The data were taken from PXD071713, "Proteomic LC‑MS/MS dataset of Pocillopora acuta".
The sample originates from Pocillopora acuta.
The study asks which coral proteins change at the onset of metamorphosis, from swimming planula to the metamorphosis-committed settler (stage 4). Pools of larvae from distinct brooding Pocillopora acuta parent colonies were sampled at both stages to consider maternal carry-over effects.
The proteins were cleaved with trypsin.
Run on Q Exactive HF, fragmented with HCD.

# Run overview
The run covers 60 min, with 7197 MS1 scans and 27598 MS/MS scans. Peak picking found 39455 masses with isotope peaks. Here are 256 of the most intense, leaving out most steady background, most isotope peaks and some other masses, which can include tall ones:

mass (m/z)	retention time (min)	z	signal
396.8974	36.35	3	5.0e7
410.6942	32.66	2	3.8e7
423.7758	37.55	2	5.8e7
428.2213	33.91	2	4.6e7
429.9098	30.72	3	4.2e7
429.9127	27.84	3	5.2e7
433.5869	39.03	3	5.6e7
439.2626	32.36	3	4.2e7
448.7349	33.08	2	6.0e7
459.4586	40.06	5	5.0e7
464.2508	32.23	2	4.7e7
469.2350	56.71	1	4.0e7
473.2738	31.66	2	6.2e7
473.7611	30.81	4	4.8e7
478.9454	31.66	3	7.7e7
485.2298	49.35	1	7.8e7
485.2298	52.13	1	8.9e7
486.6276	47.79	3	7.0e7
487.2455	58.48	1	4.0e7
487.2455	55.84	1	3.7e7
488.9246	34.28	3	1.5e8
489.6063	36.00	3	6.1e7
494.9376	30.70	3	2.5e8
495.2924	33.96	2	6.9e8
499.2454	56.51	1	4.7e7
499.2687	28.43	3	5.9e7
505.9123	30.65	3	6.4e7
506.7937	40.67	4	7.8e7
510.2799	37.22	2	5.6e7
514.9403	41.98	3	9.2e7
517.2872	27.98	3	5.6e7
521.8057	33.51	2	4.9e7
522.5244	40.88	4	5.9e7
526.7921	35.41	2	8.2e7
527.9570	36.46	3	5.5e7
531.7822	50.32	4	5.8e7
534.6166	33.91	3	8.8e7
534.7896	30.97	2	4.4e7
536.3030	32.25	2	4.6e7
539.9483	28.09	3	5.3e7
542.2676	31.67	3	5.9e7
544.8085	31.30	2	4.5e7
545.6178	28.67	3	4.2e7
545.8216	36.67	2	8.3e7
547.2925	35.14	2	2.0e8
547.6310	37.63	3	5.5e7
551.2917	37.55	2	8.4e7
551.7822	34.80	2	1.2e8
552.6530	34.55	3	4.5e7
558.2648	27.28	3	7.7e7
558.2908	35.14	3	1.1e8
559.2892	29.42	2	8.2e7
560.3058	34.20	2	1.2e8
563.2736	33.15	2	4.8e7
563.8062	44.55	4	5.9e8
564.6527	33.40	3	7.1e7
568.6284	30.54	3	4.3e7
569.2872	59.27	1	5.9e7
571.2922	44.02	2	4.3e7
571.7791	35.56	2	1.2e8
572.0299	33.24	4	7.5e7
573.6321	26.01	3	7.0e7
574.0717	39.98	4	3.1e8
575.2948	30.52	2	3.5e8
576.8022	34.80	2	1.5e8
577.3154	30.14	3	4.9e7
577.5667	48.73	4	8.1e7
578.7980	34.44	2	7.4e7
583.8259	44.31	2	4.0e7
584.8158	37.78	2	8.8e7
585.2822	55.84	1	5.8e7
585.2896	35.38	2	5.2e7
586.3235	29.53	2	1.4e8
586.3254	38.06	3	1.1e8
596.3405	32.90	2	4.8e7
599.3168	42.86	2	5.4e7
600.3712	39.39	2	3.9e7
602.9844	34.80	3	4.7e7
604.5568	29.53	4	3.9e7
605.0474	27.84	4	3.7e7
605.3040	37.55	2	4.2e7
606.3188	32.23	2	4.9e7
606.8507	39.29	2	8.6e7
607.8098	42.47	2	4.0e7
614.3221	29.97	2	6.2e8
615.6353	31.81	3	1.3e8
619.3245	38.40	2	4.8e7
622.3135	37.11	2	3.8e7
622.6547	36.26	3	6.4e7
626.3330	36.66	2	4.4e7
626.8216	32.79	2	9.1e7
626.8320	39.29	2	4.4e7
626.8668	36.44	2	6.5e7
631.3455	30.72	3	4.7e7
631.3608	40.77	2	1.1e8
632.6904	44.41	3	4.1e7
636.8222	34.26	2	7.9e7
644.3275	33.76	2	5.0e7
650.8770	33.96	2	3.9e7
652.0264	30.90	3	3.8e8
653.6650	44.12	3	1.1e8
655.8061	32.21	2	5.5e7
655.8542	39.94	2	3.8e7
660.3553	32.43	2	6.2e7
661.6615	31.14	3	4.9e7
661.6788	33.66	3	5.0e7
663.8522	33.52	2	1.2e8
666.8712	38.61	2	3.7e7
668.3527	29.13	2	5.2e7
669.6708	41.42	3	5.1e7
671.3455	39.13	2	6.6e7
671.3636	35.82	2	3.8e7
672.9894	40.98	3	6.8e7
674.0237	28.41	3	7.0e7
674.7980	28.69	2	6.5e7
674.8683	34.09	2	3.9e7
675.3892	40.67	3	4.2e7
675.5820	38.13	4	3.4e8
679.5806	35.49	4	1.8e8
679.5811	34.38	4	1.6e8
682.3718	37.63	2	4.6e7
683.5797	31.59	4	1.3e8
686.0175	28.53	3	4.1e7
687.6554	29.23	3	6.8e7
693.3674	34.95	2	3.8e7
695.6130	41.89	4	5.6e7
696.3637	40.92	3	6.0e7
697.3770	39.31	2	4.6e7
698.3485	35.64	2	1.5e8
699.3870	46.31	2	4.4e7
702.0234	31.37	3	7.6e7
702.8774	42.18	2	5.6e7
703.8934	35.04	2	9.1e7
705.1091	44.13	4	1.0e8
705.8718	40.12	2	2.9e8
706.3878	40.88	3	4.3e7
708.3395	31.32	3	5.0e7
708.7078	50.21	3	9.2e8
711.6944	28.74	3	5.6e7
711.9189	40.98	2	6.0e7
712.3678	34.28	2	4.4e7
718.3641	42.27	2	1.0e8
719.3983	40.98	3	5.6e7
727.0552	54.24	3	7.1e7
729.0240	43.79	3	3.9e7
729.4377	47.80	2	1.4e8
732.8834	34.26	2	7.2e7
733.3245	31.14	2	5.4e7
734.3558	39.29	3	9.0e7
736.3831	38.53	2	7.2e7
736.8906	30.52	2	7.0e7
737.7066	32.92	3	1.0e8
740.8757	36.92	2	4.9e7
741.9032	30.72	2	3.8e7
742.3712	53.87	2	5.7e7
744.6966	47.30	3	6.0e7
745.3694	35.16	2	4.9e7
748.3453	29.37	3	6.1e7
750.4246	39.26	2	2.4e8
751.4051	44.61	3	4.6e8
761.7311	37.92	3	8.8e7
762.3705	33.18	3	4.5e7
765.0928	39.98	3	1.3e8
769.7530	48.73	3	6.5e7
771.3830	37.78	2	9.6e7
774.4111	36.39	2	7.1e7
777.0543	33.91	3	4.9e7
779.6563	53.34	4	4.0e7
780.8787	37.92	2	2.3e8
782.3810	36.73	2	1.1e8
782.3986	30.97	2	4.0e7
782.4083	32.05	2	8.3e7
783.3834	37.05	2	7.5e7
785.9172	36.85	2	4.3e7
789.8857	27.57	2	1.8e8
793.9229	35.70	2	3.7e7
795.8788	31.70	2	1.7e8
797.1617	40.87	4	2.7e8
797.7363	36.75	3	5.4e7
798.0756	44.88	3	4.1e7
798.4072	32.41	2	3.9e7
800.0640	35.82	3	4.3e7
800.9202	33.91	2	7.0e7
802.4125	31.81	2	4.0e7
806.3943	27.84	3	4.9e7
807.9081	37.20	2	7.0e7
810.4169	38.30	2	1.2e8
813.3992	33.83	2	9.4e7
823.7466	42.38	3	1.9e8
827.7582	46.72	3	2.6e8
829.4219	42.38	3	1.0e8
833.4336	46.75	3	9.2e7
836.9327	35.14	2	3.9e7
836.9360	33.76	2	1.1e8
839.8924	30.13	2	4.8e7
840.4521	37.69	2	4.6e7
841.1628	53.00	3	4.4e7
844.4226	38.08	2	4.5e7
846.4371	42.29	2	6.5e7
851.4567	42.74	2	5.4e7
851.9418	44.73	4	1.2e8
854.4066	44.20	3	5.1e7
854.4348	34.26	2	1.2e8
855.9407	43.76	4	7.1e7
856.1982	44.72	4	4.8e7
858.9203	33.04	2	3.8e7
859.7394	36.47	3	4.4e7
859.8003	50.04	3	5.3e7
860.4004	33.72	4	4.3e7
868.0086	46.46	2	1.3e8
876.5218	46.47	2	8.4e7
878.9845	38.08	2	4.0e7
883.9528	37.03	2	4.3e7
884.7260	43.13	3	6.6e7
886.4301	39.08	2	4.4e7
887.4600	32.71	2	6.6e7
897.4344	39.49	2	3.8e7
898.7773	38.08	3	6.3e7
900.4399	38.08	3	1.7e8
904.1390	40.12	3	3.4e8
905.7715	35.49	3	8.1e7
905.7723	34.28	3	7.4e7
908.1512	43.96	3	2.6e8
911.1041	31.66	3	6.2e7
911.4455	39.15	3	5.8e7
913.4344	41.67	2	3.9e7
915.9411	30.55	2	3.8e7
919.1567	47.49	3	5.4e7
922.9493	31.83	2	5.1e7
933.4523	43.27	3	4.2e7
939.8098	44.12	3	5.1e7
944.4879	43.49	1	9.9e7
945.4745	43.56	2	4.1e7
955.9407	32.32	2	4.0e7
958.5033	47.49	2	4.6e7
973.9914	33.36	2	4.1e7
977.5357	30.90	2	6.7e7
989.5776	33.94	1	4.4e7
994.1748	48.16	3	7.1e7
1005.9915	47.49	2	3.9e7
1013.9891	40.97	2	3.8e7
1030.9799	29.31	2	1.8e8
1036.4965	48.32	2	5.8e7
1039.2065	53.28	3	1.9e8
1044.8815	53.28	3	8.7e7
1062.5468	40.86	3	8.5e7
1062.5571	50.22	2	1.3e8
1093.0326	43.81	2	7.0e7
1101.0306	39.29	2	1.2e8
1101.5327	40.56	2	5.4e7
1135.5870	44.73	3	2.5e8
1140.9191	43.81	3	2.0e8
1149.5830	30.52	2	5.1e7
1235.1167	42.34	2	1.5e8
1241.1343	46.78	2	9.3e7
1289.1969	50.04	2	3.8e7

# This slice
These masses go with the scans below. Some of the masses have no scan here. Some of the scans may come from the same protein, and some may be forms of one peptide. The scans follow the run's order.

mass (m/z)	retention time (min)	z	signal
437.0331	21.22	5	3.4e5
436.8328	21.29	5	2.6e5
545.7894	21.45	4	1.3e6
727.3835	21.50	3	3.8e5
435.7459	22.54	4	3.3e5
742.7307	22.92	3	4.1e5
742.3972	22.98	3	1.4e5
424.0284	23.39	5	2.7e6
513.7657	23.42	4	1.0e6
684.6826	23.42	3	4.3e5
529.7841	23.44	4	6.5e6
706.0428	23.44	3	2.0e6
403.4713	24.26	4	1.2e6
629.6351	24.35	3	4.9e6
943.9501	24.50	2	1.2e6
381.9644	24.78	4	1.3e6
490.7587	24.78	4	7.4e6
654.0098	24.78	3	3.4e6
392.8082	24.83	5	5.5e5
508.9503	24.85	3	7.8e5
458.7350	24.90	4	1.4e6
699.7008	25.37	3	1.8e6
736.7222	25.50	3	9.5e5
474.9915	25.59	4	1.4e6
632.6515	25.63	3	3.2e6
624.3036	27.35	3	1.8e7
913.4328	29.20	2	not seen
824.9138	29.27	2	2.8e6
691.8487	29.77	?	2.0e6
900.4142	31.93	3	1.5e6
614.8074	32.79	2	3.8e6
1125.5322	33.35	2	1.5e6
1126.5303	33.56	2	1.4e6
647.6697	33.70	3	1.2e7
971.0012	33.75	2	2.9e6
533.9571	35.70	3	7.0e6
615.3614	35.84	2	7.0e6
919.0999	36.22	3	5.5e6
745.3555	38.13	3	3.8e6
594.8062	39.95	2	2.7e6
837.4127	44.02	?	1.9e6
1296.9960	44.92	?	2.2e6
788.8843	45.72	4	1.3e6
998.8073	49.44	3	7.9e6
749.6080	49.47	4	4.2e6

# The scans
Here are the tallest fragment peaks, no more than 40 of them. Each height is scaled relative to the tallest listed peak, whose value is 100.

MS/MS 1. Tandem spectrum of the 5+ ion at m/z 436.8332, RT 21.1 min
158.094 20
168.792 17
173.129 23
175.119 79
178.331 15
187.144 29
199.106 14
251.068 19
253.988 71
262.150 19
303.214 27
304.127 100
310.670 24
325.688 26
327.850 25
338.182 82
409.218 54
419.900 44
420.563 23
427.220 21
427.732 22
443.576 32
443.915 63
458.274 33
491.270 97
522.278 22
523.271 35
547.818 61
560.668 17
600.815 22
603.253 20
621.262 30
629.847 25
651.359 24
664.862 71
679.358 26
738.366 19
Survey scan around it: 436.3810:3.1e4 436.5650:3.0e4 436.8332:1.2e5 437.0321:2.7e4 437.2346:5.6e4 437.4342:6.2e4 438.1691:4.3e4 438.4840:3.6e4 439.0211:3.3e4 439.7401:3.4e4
Peptide call: KRHEVPPHIYAITDNAYR
Certainty: 99%
Assignments: 491.270 is b8++; 338.182 is y2+; 175.119 is y1+; 664.862 is b11++; 547.818 is b9++; 409.218 is y3+; 419.900 is b10+++; 443.576 is b11+++; 621.262 is y5-NH3+; 679.358 is int. PPHIYA; 325.688 is b5++; 327.850 is b8+++; 522.278 is int. RHEV; 158.094 is y1-NH3+

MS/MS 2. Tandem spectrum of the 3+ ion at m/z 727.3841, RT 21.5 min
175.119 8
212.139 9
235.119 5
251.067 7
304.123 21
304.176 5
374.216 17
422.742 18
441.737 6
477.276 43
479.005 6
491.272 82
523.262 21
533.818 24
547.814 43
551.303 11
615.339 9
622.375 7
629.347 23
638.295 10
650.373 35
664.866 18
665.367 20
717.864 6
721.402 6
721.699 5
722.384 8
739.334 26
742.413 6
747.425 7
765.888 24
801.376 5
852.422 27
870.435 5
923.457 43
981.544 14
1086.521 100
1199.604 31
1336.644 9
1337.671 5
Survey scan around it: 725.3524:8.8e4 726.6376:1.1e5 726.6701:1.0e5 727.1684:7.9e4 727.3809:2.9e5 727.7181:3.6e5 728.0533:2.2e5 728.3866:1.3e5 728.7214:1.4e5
Same neutral mass as scan 1, in a different charge state and at about the same time. Recurring here: scan 1's b8++, b9++, b11++ and y1+.
Peptide call: KRHEVPPHIYAITDNAYR
Certainty: 99%
Assignments: 1086.521 is y9+; 491.272 is b8++; 547.814 is b9++; 923.457 is y8+; 650.373 is b5+; 1199.604 is y10+; 852.422 is y7+; 739.334 is y6+; 765.888 is y13++; 629.347 is b10++; 523.262 is y4+; 665.367 is b11++ iso1; 422.742 is b7++; 664.866 is b11++; 374.216 is b6++; 981.544 is b8+; 551.303 is b4+; 638.295 is y5+; 175.119 is y1+; 747.425 is b6+; 622.375 is a5+; 721.402 is b12++; 235.119 is int. PH; 721.699 is prec-NH3+++

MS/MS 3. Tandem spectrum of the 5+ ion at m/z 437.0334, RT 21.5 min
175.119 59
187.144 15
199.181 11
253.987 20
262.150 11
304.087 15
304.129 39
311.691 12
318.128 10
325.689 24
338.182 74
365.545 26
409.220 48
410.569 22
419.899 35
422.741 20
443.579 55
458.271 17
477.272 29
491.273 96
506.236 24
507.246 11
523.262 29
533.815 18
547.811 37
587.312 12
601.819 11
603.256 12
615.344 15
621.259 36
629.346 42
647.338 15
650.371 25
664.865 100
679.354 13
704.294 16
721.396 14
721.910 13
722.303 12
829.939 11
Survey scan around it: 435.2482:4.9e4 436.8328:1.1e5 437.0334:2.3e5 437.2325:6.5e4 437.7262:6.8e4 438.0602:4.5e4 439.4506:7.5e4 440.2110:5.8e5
Peptide call: KRHEVPPHIYAITDNAYR at M+1
Certainty: 99%
Assignments: 664.865 is b11++; 491.273 is b8++; 338.182 is y2+; 175.119 is y1+; 443.579 is b11+++; 409.220 is y3+; 629.346 is b10++; 547.811 is b9++; 621.259 is y5-NH3+; 419.899 is b10+++; 523.262 is y4+; 365.545 is b9+++; 650.371 is b5+; 506.236 is y4-NH3+; 325.689 is b5++; 422.741 is b7++; 679.354 is int. PPHIYA; 722.303 is y6-NH3+

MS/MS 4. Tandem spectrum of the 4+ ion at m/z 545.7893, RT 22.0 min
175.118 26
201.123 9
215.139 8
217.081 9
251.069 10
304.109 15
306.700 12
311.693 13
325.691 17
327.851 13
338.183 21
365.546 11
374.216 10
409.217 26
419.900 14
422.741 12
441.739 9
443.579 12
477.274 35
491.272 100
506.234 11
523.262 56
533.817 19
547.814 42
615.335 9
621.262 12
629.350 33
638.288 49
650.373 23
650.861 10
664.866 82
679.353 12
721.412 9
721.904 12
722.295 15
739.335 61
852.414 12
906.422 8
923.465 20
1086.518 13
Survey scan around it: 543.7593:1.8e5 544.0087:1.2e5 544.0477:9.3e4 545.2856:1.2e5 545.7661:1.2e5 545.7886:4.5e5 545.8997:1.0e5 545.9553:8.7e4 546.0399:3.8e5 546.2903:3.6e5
The same neutral mass as scan 1, at another charge. Shared peaks include scan 1's b8+++, b9++, b10+++, b11++, b11+++, y1+, y2+ and y3+.
Peptide call: KRHEVPPHIYAITDNAYR
Certainty: 99%
Assignments: 491.272 is b8++; 664.866 is b11++; 739.335 is y6+; 523.262 is y4+; 638.288 is y5+; 547.814 is b9++; 629.350 is b10++; 175.118 is y1+; 409.217 is y3+; 650.373 is b5+; 338.183 is y2+; 923.465 is y8+; 325.691 is b5++; 419.900 is b10+++; 327.851 is b8+++; 1086.518 is y9+; 443.579 is b11+++; 621.262 is y5-NH3+; 679.353 is int. PPHIYA; 852.414 is y7+; 422.741 is b7++; 506.234 is y4-NH3+; 365.546 is b9+++; 374.216 is b6++; 721.412 is b12++; 217.081 is int. TD; 906.422 is y8-NH3+; 215.139 is int. IT

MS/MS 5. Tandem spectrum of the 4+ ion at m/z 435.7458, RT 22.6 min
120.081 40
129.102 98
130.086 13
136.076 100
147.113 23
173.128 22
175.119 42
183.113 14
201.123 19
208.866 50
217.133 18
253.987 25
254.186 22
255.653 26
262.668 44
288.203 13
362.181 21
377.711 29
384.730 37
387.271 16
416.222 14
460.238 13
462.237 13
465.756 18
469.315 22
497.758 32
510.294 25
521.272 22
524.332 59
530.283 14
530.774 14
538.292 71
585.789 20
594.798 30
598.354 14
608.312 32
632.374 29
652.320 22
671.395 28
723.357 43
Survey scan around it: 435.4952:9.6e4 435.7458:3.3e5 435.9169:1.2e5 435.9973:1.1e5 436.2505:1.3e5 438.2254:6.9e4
Peptide call: KVIQYLATVAGHSHSK at M+1
Certainty: 90%
Assignments: 136.076 is imm. Y; 129.102 is y1-H2O+; 723.357 is y7+; 497.758 is y10++; 632.374 is b5+; 147.113 is y1+; 652.320 is y6+; 469.315 is b4+; 362.181 is y7++; 130.086 is y1-NH3+; 462.237 is y9++

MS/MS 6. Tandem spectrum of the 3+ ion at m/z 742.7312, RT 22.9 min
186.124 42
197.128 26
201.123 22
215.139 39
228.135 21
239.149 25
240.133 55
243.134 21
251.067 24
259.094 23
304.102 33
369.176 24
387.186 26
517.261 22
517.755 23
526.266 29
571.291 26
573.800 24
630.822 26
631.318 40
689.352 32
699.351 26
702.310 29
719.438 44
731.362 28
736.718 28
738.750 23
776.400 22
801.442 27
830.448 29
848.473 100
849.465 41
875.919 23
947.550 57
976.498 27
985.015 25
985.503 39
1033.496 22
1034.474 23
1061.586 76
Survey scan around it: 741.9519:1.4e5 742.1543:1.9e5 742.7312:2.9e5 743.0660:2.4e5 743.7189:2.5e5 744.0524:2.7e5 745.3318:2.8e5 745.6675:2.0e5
Peptide call: QKHTQAVEELNVELETTKK at M+1
Certainty: 90%
Assignments: 848.473 is y7+; 1061.586 is y9+; 947.550 is y8+; 240.133 is b2-NH3+; 719.438 is y6+; 631.318 is b11-NH3++; 215.139 is int. EL-CO; 689.352 is b12++; 830.448 is y7-H2O+; 526.266 is b9++; 736.718 is prec-NH3+++; 976.498 is y17-NH3++; 630.822 is b11-H2O++; 985.015 is y17++; 239.149 is b2-H2O+; 573.800 is b10-H2O++; 1034.474 is b9-NH3+; 517.755 is b9-NH3++; 259.094 is int. EE; 1033.496 is b9-H2O+; 776.400 is b7-NH3+; 517.261 is b9-H2O++; 243.134 is int. EL; 228.135 is int. LN

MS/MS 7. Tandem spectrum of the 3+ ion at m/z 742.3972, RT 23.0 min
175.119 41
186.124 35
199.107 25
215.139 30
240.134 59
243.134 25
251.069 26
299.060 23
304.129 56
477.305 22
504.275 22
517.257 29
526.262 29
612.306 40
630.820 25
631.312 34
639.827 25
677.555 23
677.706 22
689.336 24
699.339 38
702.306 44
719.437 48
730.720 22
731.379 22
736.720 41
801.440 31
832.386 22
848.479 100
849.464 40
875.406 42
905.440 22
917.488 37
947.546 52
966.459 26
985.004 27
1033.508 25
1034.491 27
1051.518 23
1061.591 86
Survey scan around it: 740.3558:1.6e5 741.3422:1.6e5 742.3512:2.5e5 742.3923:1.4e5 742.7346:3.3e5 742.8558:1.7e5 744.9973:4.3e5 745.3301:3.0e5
Peptide call: QKHTQAVEELNVELETTKK
Certainty: 90%
Assignments: 848.479 is y7+; 1061.591 is y9+; 240.134 is b2-NH3+; 947.546 is y8+; 719.437 is y6+; 736.720 is prec-NH3+++; 631.312 is b11-NH3++; 215.139 is int. EL-CO; 517.257 is b9-H2O++; 526.262 is b9++; 1034.491 is b9-NH3+; 985.004 is y17++; 630.820 is b11-H2O++; 243.134 is int. EL; 639.827 is b11++; 1033.508 is b9-H2O+; 1051.518 is b9+; 905.440 is b8-NH3+; 477.305 is y4+

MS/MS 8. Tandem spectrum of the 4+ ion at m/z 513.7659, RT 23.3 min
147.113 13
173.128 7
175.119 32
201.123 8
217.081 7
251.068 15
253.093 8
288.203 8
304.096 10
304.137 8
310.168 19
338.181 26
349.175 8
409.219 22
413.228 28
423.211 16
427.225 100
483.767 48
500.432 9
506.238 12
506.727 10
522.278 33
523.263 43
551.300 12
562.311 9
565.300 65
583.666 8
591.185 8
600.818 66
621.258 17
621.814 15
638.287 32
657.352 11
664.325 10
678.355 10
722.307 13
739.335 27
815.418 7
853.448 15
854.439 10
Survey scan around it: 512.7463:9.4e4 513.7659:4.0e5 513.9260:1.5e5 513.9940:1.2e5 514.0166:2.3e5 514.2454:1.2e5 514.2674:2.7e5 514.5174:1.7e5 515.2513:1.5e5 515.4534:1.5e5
Against scan 4, the neutral mass is about 128.09 Da lighter. The peaks in common include that scan's y1+, y2+, y3+, y4+, y5+ and y6+. Moved by the same mass, divided by the ion's charge: that scan's b5+ to 522.278 (b4+ here), b6++ to 310.168 (b5++ here), b8++ to 427.225 (b7++ here), b9++ to 483.767 (b8++ here), b10++ to 565.300 (b9++ here).
Peptide call: RHEVPPHIYAITDNAYR
Certainty: 99%
Assignments: 427.225 is b7++; 600.818 is b10++; 565.300 is b9++; 483.767 is b8++; 523.263 is y4+; 522.278 is b4+; 638.287 is y5+; 175.119 is y1+; 739.335 is y6+; 338.181 is y2+; 409.219 is y3+; 310.168 is b5++; 621.258 is y5-NH3+; 423.211 is b3+; 853.448 is b7+; 722.307 is y6-NH3+; 506.238 is y4-NH3+; 657.352 is b11++; 815.418 is y14++; 217.081 is int. TD

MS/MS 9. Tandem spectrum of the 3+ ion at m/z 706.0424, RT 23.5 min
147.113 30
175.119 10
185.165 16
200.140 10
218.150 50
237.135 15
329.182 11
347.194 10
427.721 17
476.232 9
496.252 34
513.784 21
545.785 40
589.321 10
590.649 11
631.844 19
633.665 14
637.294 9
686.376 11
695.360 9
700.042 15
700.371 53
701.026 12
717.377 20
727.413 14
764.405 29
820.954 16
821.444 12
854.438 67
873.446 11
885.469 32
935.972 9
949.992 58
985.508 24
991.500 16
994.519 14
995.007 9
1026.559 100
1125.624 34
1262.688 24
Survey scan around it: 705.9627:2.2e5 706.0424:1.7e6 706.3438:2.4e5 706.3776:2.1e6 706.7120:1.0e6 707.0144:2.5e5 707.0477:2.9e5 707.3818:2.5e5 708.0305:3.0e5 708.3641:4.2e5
Peptide call: RKLEAELADVHHQLEEAK
Certainty: 99%
Assignments: 1026.559 is b9+; 854.438 is y7+; 949.992 is b16++; 700.371 is b12++; 218.150 is y2+; 545.785 is y9++; 496.252 is y8++; 1125.624 is b10+; 885.469 is b15++; 147.113 is y1+; 764.405 is b13++; 985.508 is b17++; 1262.688 is b11+; 513.784 is b9++; 717.377 is y6+; 631.844 is b11++; 427.721 is y7++; 991.500 is y8+; 820.954 is b14++; 237.135 is int. VH; 700.042 is prec-H2O+++; 727.413 is b6+; 329.182 is y3-H2O+; 200.140 is y2-H2O+; 589.321 is y5+; 347.194 is y3+; 695.360 is y12++; 476.232 is y4+

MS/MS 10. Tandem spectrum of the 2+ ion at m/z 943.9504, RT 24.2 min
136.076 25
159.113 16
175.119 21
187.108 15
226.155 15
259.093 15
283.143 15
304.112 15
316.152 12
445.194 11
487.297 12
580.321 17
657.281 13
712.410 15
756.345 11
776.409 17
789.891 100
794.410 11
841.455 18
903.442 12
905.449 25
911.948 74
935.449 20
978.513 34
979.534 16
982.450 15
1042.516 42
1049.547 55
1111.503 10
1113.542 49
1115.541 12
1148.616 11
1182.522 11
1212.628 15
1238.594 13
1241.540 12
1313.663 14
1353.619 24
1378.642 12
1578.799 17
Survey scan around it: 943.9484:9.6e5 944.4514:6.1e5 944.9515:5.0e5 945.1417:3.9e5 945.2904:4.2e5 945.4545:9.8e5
Peptide call: not identified

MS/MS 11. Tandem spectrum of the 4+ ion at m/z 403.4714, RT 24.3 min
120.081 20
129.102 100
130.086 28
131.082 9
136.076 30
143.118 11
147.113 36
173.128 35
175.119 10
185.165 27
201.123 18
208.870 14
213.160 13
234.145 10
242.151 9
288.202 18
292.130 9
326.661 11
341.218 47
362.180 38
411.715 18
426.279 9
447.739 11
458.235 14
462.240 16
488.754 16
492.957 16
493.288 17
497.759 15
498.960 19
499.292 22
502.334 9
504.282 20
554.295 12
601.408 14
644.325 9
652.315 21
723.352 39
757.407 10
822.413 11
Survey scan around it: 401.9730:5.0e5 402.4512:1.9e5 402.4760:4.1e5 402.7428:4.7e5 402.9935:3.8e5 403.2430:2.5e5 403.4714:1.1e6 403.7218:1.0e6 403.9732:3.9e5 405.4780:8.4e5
Peptide call: VIQYLATVAGHSHSK
Certainty: 99%
Assignments: 129.102 is y1-H2O+; 341.218 is b3+; 723.352 is y7+; 362.180 is y7++; 147.113 is y1+; 173.128 is int. TV-CO; 136.076 is imm. Y; 130.086 is y1-NH3+; 185.165 is a2+; 652.315 is y6+; 504.282 is b4+; 411.715 is y8++; 201.123 is int. TV; 462.240 is y9++; 488.754 is y10-H2O++; 497.759 is y10++; 458.235 is y4+; 213.160 is b2+; 554.295 is y11++; 822.413 is y8+; 326.661 is y6++; 234.145 is y2+; 292.130 is int. QY; 242.151 is int. IQ

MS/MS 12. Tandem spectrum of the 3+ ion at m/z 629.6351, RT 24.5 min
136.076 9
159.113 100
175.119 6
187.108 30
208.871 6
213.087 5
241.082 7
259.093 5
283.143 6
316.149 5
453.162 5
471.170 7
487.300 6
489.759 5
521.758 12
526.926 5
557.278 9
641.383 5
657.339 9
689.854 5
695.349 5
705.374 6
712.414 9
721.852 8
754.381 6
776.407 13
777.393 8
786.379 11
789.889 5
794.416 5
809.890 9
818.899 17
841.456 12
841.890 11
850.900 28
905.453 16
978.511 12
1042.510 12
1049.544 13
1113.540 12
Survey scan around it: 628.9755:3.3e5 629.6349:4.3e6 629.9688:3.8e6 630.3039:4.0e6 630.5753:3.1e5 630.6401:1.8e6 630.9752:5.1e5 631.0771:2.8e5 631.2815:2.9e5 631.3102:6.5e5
Peptide call: none found

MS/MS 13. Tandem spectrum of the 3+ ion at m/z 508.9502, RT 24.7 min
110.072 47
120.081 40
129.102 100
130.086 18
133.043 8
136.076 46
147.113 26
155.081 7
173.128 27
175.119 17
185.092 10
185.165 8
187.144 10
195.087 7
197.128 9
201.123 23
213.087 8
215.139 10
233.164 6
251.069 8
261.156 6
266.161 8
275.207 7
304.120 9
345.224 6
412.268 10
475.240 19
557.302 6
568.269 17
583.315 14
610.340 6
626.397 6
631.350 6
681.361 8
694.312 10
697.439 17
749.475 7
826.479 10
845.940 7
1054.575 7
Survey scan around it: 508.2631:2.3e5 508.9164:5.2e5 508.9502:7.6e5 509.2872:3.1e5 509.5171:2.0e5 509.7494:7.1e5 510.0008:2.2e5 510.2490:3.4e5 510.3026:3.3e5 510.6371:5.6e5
Peptide call: QTIQDLEATIHKK
Certainty: 99%
Assignments: 129.102 is y1-H2O+; 110.072 is imm. H; 147.113 is y1+; 130.086 is y1-NH3+; 568.269 is b5-H2O+; 697.439 is y6+; 583.315 is y10-NH3++; 826.479 is y7+; 412.268 is y3+; 213.087 is b2-NH3+; 681.361 is b6-H2O+; 275.207 is y2+; 1054.575 is y9+; 626.397 is y5+

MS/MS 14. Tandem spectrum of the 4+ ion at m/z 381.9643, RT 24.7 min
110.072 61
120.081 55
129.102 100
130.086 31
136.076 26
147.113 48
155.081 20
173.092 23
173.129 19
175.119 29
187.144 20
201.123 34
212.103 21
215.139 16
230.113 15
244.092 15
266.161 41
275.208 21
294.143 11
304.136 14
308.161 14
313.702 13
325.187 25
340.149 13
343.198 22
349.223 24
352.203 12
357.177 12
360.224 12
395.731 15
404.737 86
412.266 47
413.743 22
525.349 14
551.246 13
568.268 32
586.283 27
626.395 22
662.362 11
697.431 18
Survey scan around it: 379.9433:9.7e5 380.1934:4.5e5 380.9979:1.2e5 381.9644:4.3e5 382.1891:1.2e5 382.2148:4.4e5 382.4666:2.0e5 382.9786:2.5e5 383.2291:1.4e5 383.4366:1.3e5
The same neutral mass as scan 13, at another charge and at about the same time. Recurring here: that scan's y1+, y2+, y3+, y5+ and y6+.
Peptide call: QTIQDLEATIHKK
Certainty: 99%
Assignments: 129.102 is y1-H2O+; 404.737 is y7-H2O++; 110.072 is imm. H; 147.113 is y1+; 412.266 is y3+; 266.161 is int. HK; 568.268 is b5-H2O+; 130.086 is y1-NH3+; 586.283 is b5+; 325.187 is b3-H2O+; 349.223 is y6++; 173.092 is int. AT; 413.743 is y7++; 626.395 is y5+; 343.198 is b3+; 212.103 is b2-H2O+; 275.208 is y2+; 187.144 is int. TI-CO; 155.081 is int. AT-H2O; 697.431 is y6+; 215.139 is int. TI; 230.113 is b2+; 244.092 is int. QD; 525.349 is y4+; 313.702 is y5++; 357.177 is int. IQD; 352.203 is y9+++

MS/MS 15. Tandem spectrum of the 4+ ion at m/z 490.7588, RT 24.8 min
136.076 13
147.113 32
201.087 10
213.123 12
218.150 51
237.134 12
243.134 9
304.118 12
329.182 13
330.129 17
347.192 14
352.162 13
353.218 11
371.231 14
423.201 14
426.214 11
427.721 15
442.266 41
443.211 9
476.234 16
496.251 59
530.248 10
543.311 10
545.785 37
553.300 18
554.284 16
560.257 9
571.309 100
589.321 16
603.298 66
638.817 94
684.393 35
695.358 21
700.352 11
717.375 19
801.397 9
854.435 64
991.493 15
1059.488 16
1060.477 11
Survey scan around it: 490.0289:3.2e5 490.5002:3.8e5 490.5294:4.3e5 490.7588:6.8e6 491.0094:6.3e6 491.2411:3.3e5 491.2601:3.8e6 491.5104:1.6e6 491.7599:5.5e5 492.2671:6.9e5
Compared with scan 9, this peptide measures about 156.10 Da lighter. The peaks in common include scan 9's y5+, y6+, y7+, y7++, y8+, y8++, y9++ and y12++. Moved by the same mass: that scan's b6+ to 571.309 (b5+ here).
Peptide call: KLEAELADVHHQLEEAK
Certainty: 99%
Assignments: 571.309 is b5+; 638.817 is y11++; 603.298 is y10++; 854.435 is y7+; 496.251 is y8++; 218.150 is y2+; 442.266 is b4+; 545.785 is y9++; 684.393 is b6+; 147.113 is y1+; 695.358 is y12++; 717.375 is y6+; 553.300 is b5-H2O+; 330.129 is int. EAE; 554.284 is b5-NH3+; 589.321 is y5+; 476.234 is y4+; 427.721 is y7++; 991.493 is y8+; 347.192 is y3+; 423.201 is int. ADVH; 371.231 is b3+; 329.182 is y3-H2O+; 352.162 is int. DVH; 213.123 is b4-NH3++; 237.134 is int. VH; 426.214 is y11+++; 700.352 is y6-NH3+; 353.218 is b3-H2O+; 543.311 is a5+; 201.087 is int. EA; 443.211 is int. LEAE; 243.134 is int. LE

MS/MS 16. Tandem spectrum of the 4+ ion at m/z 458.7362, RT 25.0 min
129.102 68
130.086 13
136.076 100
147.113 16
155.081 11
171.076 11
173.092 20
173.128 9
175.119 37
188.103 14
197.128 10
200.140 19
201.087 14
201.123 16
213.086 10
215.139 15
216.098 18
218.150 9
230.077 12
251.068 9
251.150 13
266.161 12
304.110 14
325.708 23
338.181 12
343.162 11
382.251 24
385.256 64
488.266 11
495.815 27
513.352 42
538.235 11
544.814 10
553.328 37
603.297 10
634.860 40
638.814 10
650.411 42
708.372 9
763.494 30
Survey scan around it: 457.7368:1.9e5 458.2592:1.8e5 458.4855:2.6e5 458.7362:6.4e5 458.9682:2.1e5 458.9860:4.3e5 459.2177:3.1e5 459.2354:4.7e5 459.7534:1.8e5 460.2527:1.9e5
Peptide call: NTAEM[Oxidation]YDNILHKPLR at M+1
Certainty: 90%
Assignments: 136.076 is imm. Y; 385.256 is y3+; 650.411 is y5+; 513.352 is y4+; 634.860 is y10++; 553.328 is y9++; 175.119 is y1+; 763.494 is y6+; 495.815 is y8++; 382.251 is y6++; 325.708 is y5++; 173.092 is int. TA; 216.098 is b2+; 201.087 is int. AE; 188.103 is a2+; 251.150 is int. LH; 230.077 is int. DN; 266.161 is int. HK; 343.162 is int. DNI; 155.081 is int. TA-H2O; 544.814 is y9-NH3++; 708.372 is y11++

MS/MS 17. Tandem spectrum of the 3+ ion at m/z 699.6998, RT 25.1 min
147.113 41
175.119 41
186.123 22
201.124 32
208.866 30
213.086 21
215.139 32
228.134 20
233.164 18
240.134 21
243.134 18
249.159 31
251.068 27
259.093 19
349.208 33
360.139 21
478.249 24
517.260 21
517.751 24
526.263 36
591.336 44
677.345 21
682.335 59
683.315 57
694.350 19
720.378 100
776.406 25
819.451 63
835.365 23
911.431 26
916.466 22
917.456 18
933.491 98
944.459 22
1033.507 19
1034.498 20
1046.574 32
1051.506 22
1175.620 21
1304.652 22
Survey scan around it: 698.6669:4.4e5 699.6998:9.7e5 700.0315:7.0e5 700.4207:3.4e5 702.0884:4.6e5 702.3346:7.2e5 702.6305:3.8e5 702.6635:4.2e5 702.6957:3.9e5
Relative to scan 7, the neutral mass is about 128.09 Da lighter. Shared peaks include scan 7's b9+ and b9++. Moved by the same mass: scan 7's y4+ to 349.208 (y3+ here), y6+ to 591.336 (y5+ here), y7+ to 720.378 (y6+ here), y8+ to 819.451 (y7+ here), y9+ to 933.491 (y8+ here).
Peptide call: QKHTQAVEELNVELETTK
Certainty: 99%
Assignments: 720.378 is y6+; 933.491 is y8+; 819.451 is y7+; 591.336 is y5+; 147.113 is y1+; 526.263 is b9++; 349.208 is y3+; 215.139 is int. EL-CO; 1046.574 is y9+; 776.406 is b7-NH3+; 478.249 is y4+; 517.751 is b9-NH3++; 916.466 is y8-NH3+; 1051.506 is b9+; 1304.652 is y11+; 1175.620 is y10+; 240.134 is b2-NH3+; 677.345 is b6-NH3+; 517.260 is b9-H2O++; 1034.498 is b9-NH3+; 228.134 is int. LN; 259.093 is int. EE; 1033.507 is b9-H2O+; 243.134 is int. EL

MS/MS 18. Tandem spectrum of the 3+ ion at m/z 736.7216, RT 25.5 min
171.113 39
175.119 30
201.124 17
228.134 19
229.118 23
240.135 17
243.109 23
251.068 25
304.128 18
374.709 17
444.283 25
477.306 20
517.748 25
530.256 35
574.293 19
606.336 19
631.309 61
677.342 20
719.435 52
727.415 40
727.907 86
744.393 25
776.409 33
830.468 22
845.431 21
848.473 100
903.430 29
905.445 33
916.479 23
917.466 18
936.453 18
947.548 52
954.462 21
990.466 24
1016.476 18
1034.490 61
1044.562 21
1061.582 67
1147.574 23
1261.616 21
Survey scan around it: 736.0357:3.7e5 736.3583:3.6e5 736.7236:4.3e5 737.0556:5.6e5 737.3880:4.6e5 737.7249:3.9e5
Compared with scan 7, the neutral mass is about 17.03 Da lighter. Shared peaks include scan 7's y4+, y6+, y7+, y8+ and y9+. Shifted by that mass, divided by the ion's charge: scan 7's b9+ to 1034.490, b9++ to 517.748, b11++ to 631.309.
Peptide call: [Gln->pyro-Glu]-QKHTQAVEELNVELETTKK
Certainty: 99%
Assignments: 848.473 is y7+; 1061.582 is y9+; 1034.490 is b9+; 631.309 is b11++; 947.548 is y8+; 719.435 is y6+; 171.113 is int. AV; 776.409 is b7+; 905.445 is b8+; 517.748 is b9++; 229.118 is int. VE; 1147.574 is b10+; 916.479 is y16++; 830.468 is y7-H2O+; 1044.562 is y9-NH3+; 1261.616 is b11+; 477.306 is y4+; 677.342 is b6+; 606.336 is y5+; 228.134 is int. LN; 574.293 is b10++; 1016.476 is b9-H2O+; 201.124 is int. VE-CO; 240.135 is b2+

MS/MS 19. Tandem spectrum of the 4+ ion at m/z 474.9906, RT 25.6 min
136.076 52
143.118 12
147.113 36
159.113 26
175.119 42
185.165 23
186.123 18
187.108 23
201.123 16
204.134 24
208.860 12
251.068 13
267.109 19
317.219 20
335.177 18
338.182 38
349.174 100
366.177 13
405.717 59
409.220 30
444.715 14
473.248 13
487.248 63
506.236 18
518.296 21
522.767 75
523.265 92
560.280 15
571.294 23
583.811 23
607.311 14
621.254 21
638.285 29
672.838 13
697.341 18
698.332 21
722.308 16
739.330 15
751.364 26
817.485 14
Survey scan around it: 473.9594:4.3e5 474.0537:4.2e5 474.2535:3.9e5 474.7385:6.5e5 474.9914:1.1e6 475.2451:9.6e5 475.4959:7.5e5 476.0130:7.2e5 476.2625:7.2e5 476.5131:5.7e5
Peptide call: HEVPPHIYAITDNAYR at M+1
Certainty: 99%
Assignments: 349.174 is b6++; 523.265 is y4+; 522.767 is b9++; 487.248 is b8++; 405.717 is b7++; 136.076 is imm. Y; 175.119 is y1+; 338.182 is y2+; 409.220 is y3+; 638.285 is y5+; 267.109 is b2+; 697.341 is b6+; 506.236 is y4-NH3+; 722.308 is y6-NH3+; 560.280 is b5+; 739.330 is y6+; 366.177 is b3+

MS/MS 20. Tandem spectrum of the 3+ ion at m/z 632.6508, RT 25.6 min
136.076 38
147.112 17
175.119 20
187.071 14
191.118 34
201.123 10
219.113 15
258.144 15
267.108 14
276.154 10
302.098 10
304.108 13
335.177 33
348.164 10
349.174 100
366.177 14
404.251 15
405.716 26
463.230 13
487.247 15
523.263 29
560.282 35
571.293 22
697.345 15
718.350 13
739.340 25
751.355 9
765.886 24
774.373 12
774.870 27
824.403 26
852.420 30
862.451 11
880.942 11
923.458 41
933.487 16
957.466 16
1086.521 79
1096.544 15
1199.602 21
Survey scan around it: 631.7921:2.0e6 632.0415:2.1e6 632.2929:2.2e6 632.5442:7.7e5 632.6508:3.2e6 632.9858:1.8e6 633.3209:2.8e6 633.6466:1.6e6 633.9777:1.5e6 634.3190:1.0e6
Compared with scan 8, this peptide measures about 156.10 Da lighter. Recurring here: that scan's y1+, y4+ and y6+. Shifted by that mass, divided by the ion's charge: scan 8's b3+ to 267.108 (b2+ here), b4+ to 366.177 (b3+ here), b7+ to 697.345 (b6+ here), b7++ to 349.174 (b6++ here), b8++ to 405.716 (b7++ here).
Peptide call: HEVPPHIYAITDNAYR
Certainty: 99%
Assignments: 349.174 is b6++; 1086.521 is y9+; 923.458 is y8+; 136.076 is imm. Y; 560.282 is b5+; 852.420 is y7+; 523.263 is y4+; 405.716 is b7++; 739.340 is y6+; 765.886 is y13++; 1199.602 is y10+; 175.119 is y1+; 487.247 is b8++; 697.345 is b6+; 267.108 is b2+; 366.177 is b3+; 463.230 is b4+; 348.164 is b3-H2O+
Likely interfering peptide: FADDGEELVNSNHYATDEIKEK, charge 4, m/z 631.79; its peaks: 147.112 is y1+; 219.113 is b2+; 276.154 is y2+; 404.251 is y3+; 862.451 is y7+; 933.487 is y8+; 1096.544 is y9+

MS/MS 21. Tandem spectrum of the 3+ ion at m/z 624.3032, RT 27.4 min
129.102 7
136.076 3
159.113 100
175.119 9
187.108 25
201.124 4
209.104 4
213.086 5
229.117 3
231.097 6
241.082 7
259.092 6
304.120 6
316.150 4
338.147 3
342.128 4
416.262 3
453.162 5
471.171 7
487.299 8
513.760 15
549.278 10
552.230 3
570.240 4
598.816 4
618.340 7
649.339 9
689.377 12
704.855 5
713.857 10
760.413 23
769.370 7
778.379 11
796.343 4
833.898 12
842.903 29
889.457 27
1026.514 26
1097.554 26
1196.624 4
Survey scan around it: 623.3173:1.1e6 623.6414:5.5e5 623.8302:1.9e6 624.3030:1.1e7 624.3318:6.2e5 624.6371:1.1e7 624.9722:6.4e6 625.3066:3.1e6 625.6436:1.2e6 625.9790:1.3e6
Peptide call: no peptide assigned

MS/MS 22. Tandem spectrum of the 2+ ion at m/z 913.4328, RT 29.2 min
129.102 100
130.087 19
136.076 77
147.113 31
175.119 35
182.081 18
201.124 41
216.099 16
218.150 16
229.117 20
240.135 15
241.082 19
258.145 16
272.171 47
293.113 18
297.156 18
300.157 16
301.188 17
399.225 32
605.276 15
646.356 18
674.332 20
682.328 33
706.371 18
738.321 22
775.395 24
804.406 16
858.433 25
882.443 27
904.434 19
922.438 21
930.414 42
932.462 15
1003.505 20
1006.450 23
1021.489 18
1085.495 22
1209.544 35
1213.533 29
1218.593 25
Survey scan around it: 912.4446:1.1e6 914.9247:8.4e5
Peptide call: FDEEEEKVLSLTEEK at M+1
Certainty: 55%
Assignments: 129.102 is y1-H2O+; 147.113 is y1+; 1006.450 is b8+; 130.087 is y1-NH3+; 904.434 is prec-NH3++; 706.371 is y6+; 258.145 is y2-H2O+

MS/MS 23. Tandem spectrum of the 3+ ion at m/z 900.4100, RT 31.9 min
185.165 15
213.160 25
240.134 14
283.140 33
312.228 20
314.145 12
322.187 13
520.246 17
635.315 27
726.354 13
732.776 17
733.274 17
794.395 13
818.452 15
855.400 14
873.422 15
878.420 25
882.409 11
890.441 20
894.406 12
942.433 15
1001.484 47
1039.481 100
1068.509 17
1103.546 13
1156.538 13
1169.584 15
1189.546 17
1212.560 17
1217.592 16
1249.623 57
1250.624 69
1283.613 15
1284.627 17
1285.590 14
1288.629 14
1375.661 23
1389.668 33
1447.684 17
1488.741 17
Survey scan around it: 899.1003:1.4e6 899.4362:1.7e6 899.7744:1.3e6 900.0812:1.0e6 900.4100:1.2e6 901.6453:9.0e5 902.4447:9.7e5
Peptide call: no confident match

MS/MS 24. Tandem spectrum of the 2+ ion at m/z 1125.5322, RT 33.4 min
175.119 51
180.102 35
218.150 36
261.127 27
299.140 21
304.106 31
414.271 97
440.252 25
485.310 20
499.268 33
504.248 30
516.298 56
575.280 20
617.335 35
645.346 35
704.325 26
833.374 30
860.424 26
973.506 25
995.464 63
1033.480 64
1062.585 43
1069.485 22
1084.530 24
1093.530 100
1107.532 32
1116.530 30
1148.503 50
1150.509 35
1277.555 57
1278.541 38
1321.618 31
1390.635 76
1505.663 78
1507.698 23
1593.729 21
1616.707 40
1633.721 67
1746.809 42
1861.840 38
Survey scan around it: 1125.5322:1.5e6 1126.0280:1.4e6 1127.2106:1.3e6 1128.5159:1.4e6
Peptide call: LM[Oxidation]KDIQDLEDSLEEEEAAR
Certainty: 90%
Assignments: 1093.530 is prec-CH4SO++; 1505.663 is y13+; 1390.635 is y12+; 1633.721 is y14+; 1033.480 is y9+; 995.464 is y17++; 1277.555 is y11+; 175.119 is y1+; 1148.503 is y10+; 1746.809 is y15+; 1616.707 is y14-NH3+; 1861.840 is y16+; 617.335 is b5+; 1116.530 is prec-H2O++; 833.374 is y7+; 504.248 is b4+; 261.127 is b2+; 704.325 is y6+; 860.424 is b7+; 440.252 is b4-CH4SO+; 973.506 is b8+; 1084.530 is b9-H2O+; 575.280 is y5+

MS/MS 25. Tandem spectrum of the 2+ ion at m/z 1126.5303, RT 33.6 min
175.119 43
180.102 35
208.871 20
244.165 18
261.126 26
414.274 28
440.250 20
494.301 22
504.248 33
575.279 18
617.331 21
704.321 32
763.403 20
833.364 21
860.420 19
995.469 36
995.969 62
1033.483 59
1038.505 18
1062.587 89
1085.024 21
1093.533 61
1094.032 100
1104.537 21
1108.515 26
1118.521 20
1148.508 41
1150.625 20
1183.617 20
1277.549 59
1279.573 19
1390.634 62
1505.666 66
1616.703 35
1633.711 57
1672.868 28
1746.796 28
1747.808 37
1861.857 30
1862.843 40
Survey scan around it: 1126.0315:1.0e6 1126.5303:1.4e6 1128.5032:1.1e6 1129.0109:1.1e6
Peptide call: LM[Oxidation]KDIQDLEDSLEEEEAAR at M+2
Certainty: 99%
Assignments: 1094.032 is prec-CH4SO++ iso1; 1505.666 is y13+; 1390.634 is y12+; 995.969 is y17++ iso1; 1093.533 is prec-CH4SO++; 1033.483 is y9+; 1277.549 is y11+; 1633.711 is y14+; 175.119 is y1+; 1148.508 is y10+; 1747.808 is y15+ iso1; 995.469 is y17++; 1616.703 is y14-NH3+; 504.248 is b4+; 704.321 is y6+; 1746.796 is y15+; 261.126 is b2+; 833.364 is y7+; 617.331 is b5+; 440.250 is b4-CH4SO+; 860.420 is b7+; 575.279 is y5+

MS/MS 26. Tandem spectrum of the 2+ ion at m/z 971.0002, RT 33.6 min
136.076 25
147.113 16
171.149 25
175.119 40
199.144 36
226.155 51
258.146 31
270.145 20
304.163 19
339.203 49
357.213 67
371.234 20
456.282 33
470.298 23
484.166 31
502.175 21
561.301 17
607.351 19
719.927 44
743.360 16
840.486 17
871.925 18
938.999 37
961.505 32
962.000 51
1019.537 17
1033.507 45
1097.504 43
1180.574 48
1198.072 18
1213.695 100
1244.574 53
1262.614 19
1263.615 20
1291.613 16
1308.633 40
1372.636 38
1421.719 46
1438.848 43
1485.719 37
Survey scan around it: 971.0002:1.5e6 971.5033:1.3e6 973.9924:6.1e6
Peptide call: VVSAVLQFGNM[Oxidation]AFKEER
Certainty: 99%
Assignments: 357.213 is b4+; 1244.574 is y10+; 962.000 is prec-H2O++; 339.203 is b4-H2O+; 1180.574 is y10-CH4SO+; 1421.719 is y12-CH4SO+; 1033.507 is y9-CH4SO+; 1097.504 is y9+; 175.119 is y1+; 1308.633 is y11-CH4SO+; 1372.636 is y11+; 1485.719 is y12+; 938.999 is prec-CH4SO++; 199.144 is b2+; 456.282 is b5+; 258.146 is int. KE; 171.149 is a2+; 304.163 is y2+; 871.925 is y15++; 561.301 is y4+; 743.360 is y12++

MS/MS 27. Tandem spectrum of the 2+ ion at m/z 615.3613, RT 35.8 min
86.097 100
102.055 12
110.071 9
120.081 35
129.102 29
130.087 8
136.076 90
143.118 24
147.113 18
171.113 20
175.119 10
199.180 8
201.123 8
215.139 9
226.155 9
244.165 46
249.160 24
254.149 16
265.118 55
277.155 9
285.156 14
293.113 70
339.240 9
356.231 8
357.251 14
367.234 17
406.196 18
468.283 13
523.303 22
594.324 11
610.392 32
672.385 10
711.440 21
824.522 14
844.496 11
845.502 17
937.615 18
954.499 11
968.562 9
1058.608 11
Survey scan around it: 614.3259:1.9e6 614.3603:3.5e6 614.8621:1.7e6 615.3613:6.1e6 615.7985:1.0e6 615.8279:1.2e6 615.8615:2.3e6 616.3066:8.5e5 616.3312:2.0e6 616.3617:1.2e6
Peptide call: YELLTPGVIPK
Certainty: 99%
Assignments: 86.097 is imm. L/I; 136.076 is imm. Y; 293.113 is b2+; 265.118 is a2+; 244.165 is y2+; 610.392 is y6+; 129.102 is y1-H2O+; 711.440 is y7+; 147.113 is y1+; 406.196 is b3+; 937.615 is y9+; 367.234 is int. PGVI; 254.149 is int. PGV; 824.522 is y8+; 357.251 is y3+; 102.055 is imm. E; 215.139 is int. LT; 339.240 is y3-H2O+; 226.155 is y2-H2O+; 130.087 is y1-NH3+

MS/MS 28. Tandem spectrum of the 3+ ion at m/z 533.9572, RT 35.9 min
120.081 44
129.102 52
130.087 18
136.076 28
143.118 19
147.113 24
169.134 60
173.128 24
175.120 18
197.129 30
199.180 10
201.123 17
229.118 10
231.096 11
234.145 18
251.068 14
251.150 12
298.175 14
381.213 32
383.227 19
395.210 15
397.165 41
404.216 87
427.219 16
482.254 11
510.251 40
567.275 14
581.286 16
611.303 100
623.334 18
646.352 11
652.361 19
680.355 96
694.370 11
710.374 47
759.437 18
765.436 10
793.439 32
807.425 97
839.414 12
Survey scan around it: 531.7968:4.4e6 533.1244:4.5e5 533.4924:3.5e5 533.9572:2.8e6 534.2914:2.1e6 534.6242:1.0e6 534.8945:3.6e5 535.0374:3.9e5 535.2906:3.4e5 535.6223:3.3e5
Peptide call: VC[Carbamidomethyl]HLLGIPVTEFSK
Certainty: 98%
Assignments: 611.303 is y5+; 807.425 is y7+; 680.355 is b6+; 404.216 is y7++; 169.134 is int. PV-CO; 129.102 is y1-H2O+; 710.374 is y6+; 120.081 is imm. F; 397.165 is b3+; 510.251 is b4+; 381.213 is y3+; 793.439 is b7+; 197.129 is int. PV; 173.128 is int. VT-CO; 147.113 is y1+; 652.361 is a6+; 234.145 is y2+; 130.087 is y1-NH3+; 623.334 is b5+; 201.123 is int. VT; 427.219 is int. PVTE; 395.210 is y7-H2O++; 298.175 is int. PVT; 251.150 is int. HL; 231.096 is int. TE; 482.254 is a4+

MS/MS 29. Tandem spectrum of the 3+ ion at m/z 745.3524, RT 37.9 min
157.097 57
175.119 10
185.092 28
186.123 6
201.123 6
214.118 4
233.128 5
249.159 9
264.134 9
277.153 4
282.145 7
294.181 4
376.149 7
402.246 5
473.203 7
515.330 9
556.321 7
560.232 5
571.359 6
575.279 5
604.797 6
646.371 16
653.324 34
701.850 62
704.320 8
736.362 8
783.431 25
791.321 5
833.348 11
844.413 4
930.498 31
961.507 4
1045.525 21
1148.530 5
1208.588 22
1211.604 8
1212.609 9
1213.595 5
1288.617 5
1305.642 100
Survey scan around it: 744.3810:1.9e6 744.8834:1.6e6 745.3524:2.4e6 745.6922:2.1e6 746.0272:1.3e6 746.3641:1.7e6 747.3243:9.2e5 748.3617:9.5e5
Relative to scan 24, this peptide measures about 16.01 Da lighter. Shared peaks include that scan's y1+, y5+ and y6+. Moved by the same mass: that scan's b7+ to 844.413.
Peptide call: LMKDIQDLEDSLEEEEAAR
Certainty: 90%
Assignments: 833.348 is y7+; 175.119 is y1+; 704.320 is y6+; 1288.617 is b11+; 575.279 is y5+; 1148.530 is y10+; 844.413 is b7+

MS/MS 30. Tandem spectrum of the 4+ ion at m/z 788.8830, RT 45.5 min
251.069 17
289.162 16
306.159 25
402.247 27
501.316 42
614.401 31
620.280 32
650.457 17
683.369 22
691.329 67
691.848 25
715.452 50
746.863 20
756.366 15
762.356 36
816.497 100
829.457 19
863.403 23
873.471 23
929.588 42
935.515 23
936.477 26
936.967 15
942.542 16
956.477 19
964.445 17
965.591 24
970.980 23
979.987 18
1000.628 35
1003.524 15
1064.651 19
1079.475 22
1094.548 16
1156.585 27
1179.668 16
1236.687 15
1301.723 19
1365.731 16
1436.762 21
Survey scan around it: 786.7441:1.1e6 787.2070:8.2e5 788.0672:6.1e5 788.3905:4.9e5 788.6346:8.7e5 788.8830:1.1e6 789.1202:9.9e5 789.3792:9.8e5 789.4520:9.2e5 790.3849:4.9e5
Peptide call: RELGEELESLKSELEESIDTTAAAQDMR at M+2
Certainty: 90%
Assignments: 691.329 is y6+; 762.356 is y7+; 620.280 is y5+; 1156.585 is b10+; 936.477 is b16++; 306.159 is y2+; 970.980 is b17-H2O++; 863.403 is y8+; 1079.475 is y10+; 956.477 is b8+; 979.987 is b17++; 964.445 is y9+

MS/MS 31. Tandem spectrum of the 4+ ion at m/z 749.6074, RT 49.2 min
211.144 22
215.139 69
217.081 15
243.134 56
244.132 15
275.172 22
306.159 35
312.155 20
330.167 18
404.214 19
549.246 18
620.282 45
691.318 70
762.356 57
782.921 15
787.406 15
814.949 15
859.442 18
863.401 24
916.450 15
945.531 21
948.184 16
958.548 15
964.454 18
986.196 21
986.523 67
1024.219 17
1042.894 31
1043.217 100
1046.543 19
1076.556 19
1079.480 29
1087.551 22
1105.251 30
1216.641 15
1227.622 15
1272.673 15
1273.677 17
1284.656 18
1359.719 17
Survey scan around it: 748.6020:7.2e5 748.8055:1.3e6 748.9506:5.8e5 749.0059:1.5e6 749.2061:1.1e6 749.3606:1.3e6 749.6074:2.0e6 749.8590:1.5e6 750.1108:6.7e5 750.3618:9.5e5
Peptide call: ELGEELESLKSELEESIDTTAAAQDMR at M+1
Certainty: 90%
Assignments: 691.318 is y6+; 215.139 is a2+; 762.356 is y7+; 243.134 is b2+; 620.282 is y5+; 306.159 is y2+; 1079.480 is y10+; 863.401 is y8+; 312.155 is int. LES-H2O; 330.167 is int. LES; 549.246 is y4+; 964.454 is y9+

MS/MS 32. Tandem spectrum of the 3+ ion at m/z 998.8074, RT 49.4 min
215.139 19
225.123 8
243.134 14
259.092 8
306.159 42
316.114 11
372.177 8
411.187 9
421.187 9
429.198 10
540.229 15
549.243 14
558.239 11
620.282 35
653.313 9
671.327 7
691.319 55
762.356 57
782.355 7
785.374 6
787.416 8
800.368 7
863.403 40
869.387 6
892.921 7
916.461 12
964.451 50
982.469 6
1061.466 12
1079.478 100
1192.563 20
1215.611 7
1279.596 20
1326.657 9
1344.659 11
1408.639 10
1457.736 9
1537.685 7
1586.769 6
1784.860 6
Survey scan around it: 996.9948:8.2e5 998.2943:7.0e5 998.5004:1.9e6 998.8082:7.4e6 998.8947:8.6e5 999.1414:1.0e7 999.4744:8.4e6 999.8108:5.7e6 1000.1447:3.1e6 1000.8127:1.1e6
Peptide call: ELGEELESLKSELEESIDTTAAAQDMR
Certainty: 99%
Assignments: 1079.478 is y10+; 762.356 is y7+; 691.319 is y6+; 964.451 is y9+; 306.159 is y2+; 863.403 is y8+; 620.282 is y5+; 1279.596 is y12+; 1192.563 is y11+; 215.139 is a2+; 540.229 is b5-H2O+; 549.243 is y4+; 243.134 is b2+; 1061.466 is y10-H2O+; 316.114 is int. GEE; 1344.659 is b12+; 558.239 is b5+; 429.198 is b4+; 1408.639 is y13+; 653.313 is b6-H2O+; 411.187 is b4-H2O+; 1457.736 is b13+; 421.187 is y3+; 225.123 is b2-H2O+; 259.092 is int. EE; 372.177 is int. EEL; 800.368 is b7+; 892.921 is b16-H2O++; 671.327 is b6+; 1215.611 is b11+; 1537.685 is y14+; 782.355 is b7-H2O+; 982.469 is b9-H2O+; 869.387 is b8-H2O+; 1586.769 is b14+; 785.374 is b14-NH3++

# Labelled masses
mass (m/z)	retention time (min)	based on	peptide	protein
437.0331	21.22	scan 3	KRHEVPPHIYAITDNAYR at M+1	Myosin motor domain-containing protein (A0A3M6UZZ8)
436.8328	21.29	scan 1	KRHEVPPHIYAITDNAYR	Myosin motor domain-containing protein (A0A3M6UZZ8)
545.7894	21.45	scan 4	KRHEVPPHIYAITDNAYR	Myosin motor domain-containing protein (A0A3M6UZZ8)
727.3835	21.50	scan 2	KRHEVPPHIYAITDNAYR	Myosin motor domain-containing protein (A0A3M6UZZ8)
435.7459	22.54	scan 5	KVIQYLATVAGHSHSK at M+1	Myosin motor domain-containing protein (A0A3M6UZZ8)
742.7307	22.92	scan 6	QKHTQAVEELNVELETTKK at M+1	Myosin motor domain-containing protein (A0A3M6UZZ8)
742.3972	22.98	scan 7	QKHTQAVEELNVELETTKK	Myosin motor domain-containing protein (A0A3M6UZZ8)
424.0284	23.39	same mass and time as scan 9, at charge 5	RKLEAELADVHHQLEEAK	Myosin motor domain-containing protein (A0A3M6UZZ8)
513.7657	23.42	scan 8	RHEVPPHIYAITDNAYR	Myosin motor domain-containing protein (A0A3M6UZZ8)
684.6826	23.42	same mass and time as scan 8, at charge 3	RHEVPPHIYAITDNAYR	Myosin motor domain-containing protein (A0A3M6UZZ8)
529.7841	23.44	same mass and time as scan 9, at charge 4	RKLEAELADVHHQLEEAK	Myosin motor domain-containing protein (A0A3M6UZZ8)
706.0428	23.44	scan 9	RKLEAELADVHHQLEEAK	Myosin motor domain-containing protein (A0A3M6UZZ8)
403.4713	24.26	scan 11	VIQYLATVAGHSHSK	Myosin motor domain-containing protein (A0A3M6UZZ8)
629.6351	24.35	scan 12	unassigned	-
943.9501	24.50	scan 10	unassigned	-
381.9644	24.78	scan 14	QTIQDLEATIHKK	Myosin motor domain-containing protein (A0A3M6UZZ8)
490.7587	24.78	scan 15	KLEAELADVHHQLEEAK	Myosin motor domain-containing protein (A0A3M6UZZ8)
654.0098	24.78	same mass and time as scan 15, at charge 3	KLEAELADVHHQLEEAK	Myosin motor domain-containing protein (A0A3M6UZZ8)
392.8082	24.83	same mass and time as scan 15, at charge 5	KLEAELADVHHQLEEAK	Myosin motor domain-containing protein (A0A3M6UZZ8)
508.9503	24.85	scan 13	QTIQDLEATIHKK	Myosin motor domain-containing protein (A0A3M6UZZ8)
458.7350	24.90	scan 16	NTAEM[Oxidation]YDNILHKPLR at M+1	Uncharacterized protein (A0AAU9WED0)
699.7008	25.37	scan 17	QKHTQAVEELNVELETTK	Myosin motor domain-containing protein (A0A3M6UZZ8)
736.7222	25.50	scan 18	[Gln->pyro-Glu]-QKHTQAVEELNVELETTKK	Myosin motor domain-containing protein (A0A3M6UZZ8)
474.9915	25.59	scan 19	HEVPPHIYAITDNAYR at M+1	Myosin motor domain-containing protein (A0A3M6UZZ8)
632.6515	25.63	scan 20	HEVPPHIYAITDNAYR	Myosin motor domain-containing protein (A0A3M6UZZ8)
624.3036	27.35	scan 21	unassigned	-
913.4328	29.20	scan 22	FDEEEEKVLSLTEEK at M+1 (uncertain)	Myosin motor domain-containing protein (A0A3M6UZZ8), if the peptide is right
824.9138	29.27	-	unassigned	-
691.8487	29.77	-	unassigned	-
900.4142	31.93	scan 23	unassigned	-
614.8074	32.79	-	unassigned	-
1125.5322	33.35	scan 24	LM[Oxidation]KDIQDLEDSLEEEEAAR	Myosin motor domain-containing protein (A0A3M6UZZ8)
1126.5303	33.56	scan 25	LM[Oxidation]KDIQDLEDSLEEEEAAR at M+2	Myosin motor domain-containing protein (A0A3M6UZZ8)
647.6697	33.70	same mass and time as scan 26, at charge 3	VVSAVLQFGNM[Oxidation]AFKEER	Myosin motor domain-containing protein (A0A3M6UZZ8)
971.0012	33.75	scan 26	VVSAVLQFGNM[Oxidation]AFKEER	Myosin motor domain-containing protein (A0A3M6UZZ8)
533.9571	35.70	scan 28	VC[Carbamidomethyl]HLLGIPVTEFSK	Myosin motor domain-containing protein (A0A3M6UZZ8)
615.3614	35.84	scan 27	YELLTPGVIPK	Myosin motor domain-containing protein (A0A3M6UZZ8)
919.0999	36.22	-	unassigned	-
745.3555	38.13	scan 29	LMKDIQDLEDSLEEEEAAR	Myosin motor domain-containing protein (A0A3M6UZZ8)
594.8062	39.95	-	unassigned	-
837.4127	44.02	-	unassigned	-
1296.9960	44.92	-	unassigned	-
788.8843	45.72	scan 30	RELGEELESLKSELEESIDTTAAAQDMR at M+2	Myosin motor domain-containing protein (A0A3M6UZZ8)
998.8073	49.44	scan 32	ELGEELESLKSELEESIDTTAAAQDMR	Myosin motor domain-containing protein (A0A3M6UZZ8)
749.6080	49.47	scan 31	ELGEELESLKSELEESIDTTAAAQDMR at M+1	Myosin motor domain-containing protein (A0A3M6UZZ8)

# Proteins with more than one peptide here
- Scans 1, 2, 3, 4, 5, 6, 7, 8, 9, 11, 13, 14, 15, 17, 18, 19, 20, 24, 25, 26, 27, 28, 29, 30, 31 and 32: 16 peptides of Myosin motor domain-containing protein (pdam_00005731, A0A3M6UZZ8, Pocillopora damicornis). These scans cover residues 139-156, 183-198, 361-377, 393-406, 732-742, 952-970, 1062-1092, 1146-1173 and 1203-1221 of its 1976 residues. Scan 22 may belong here too.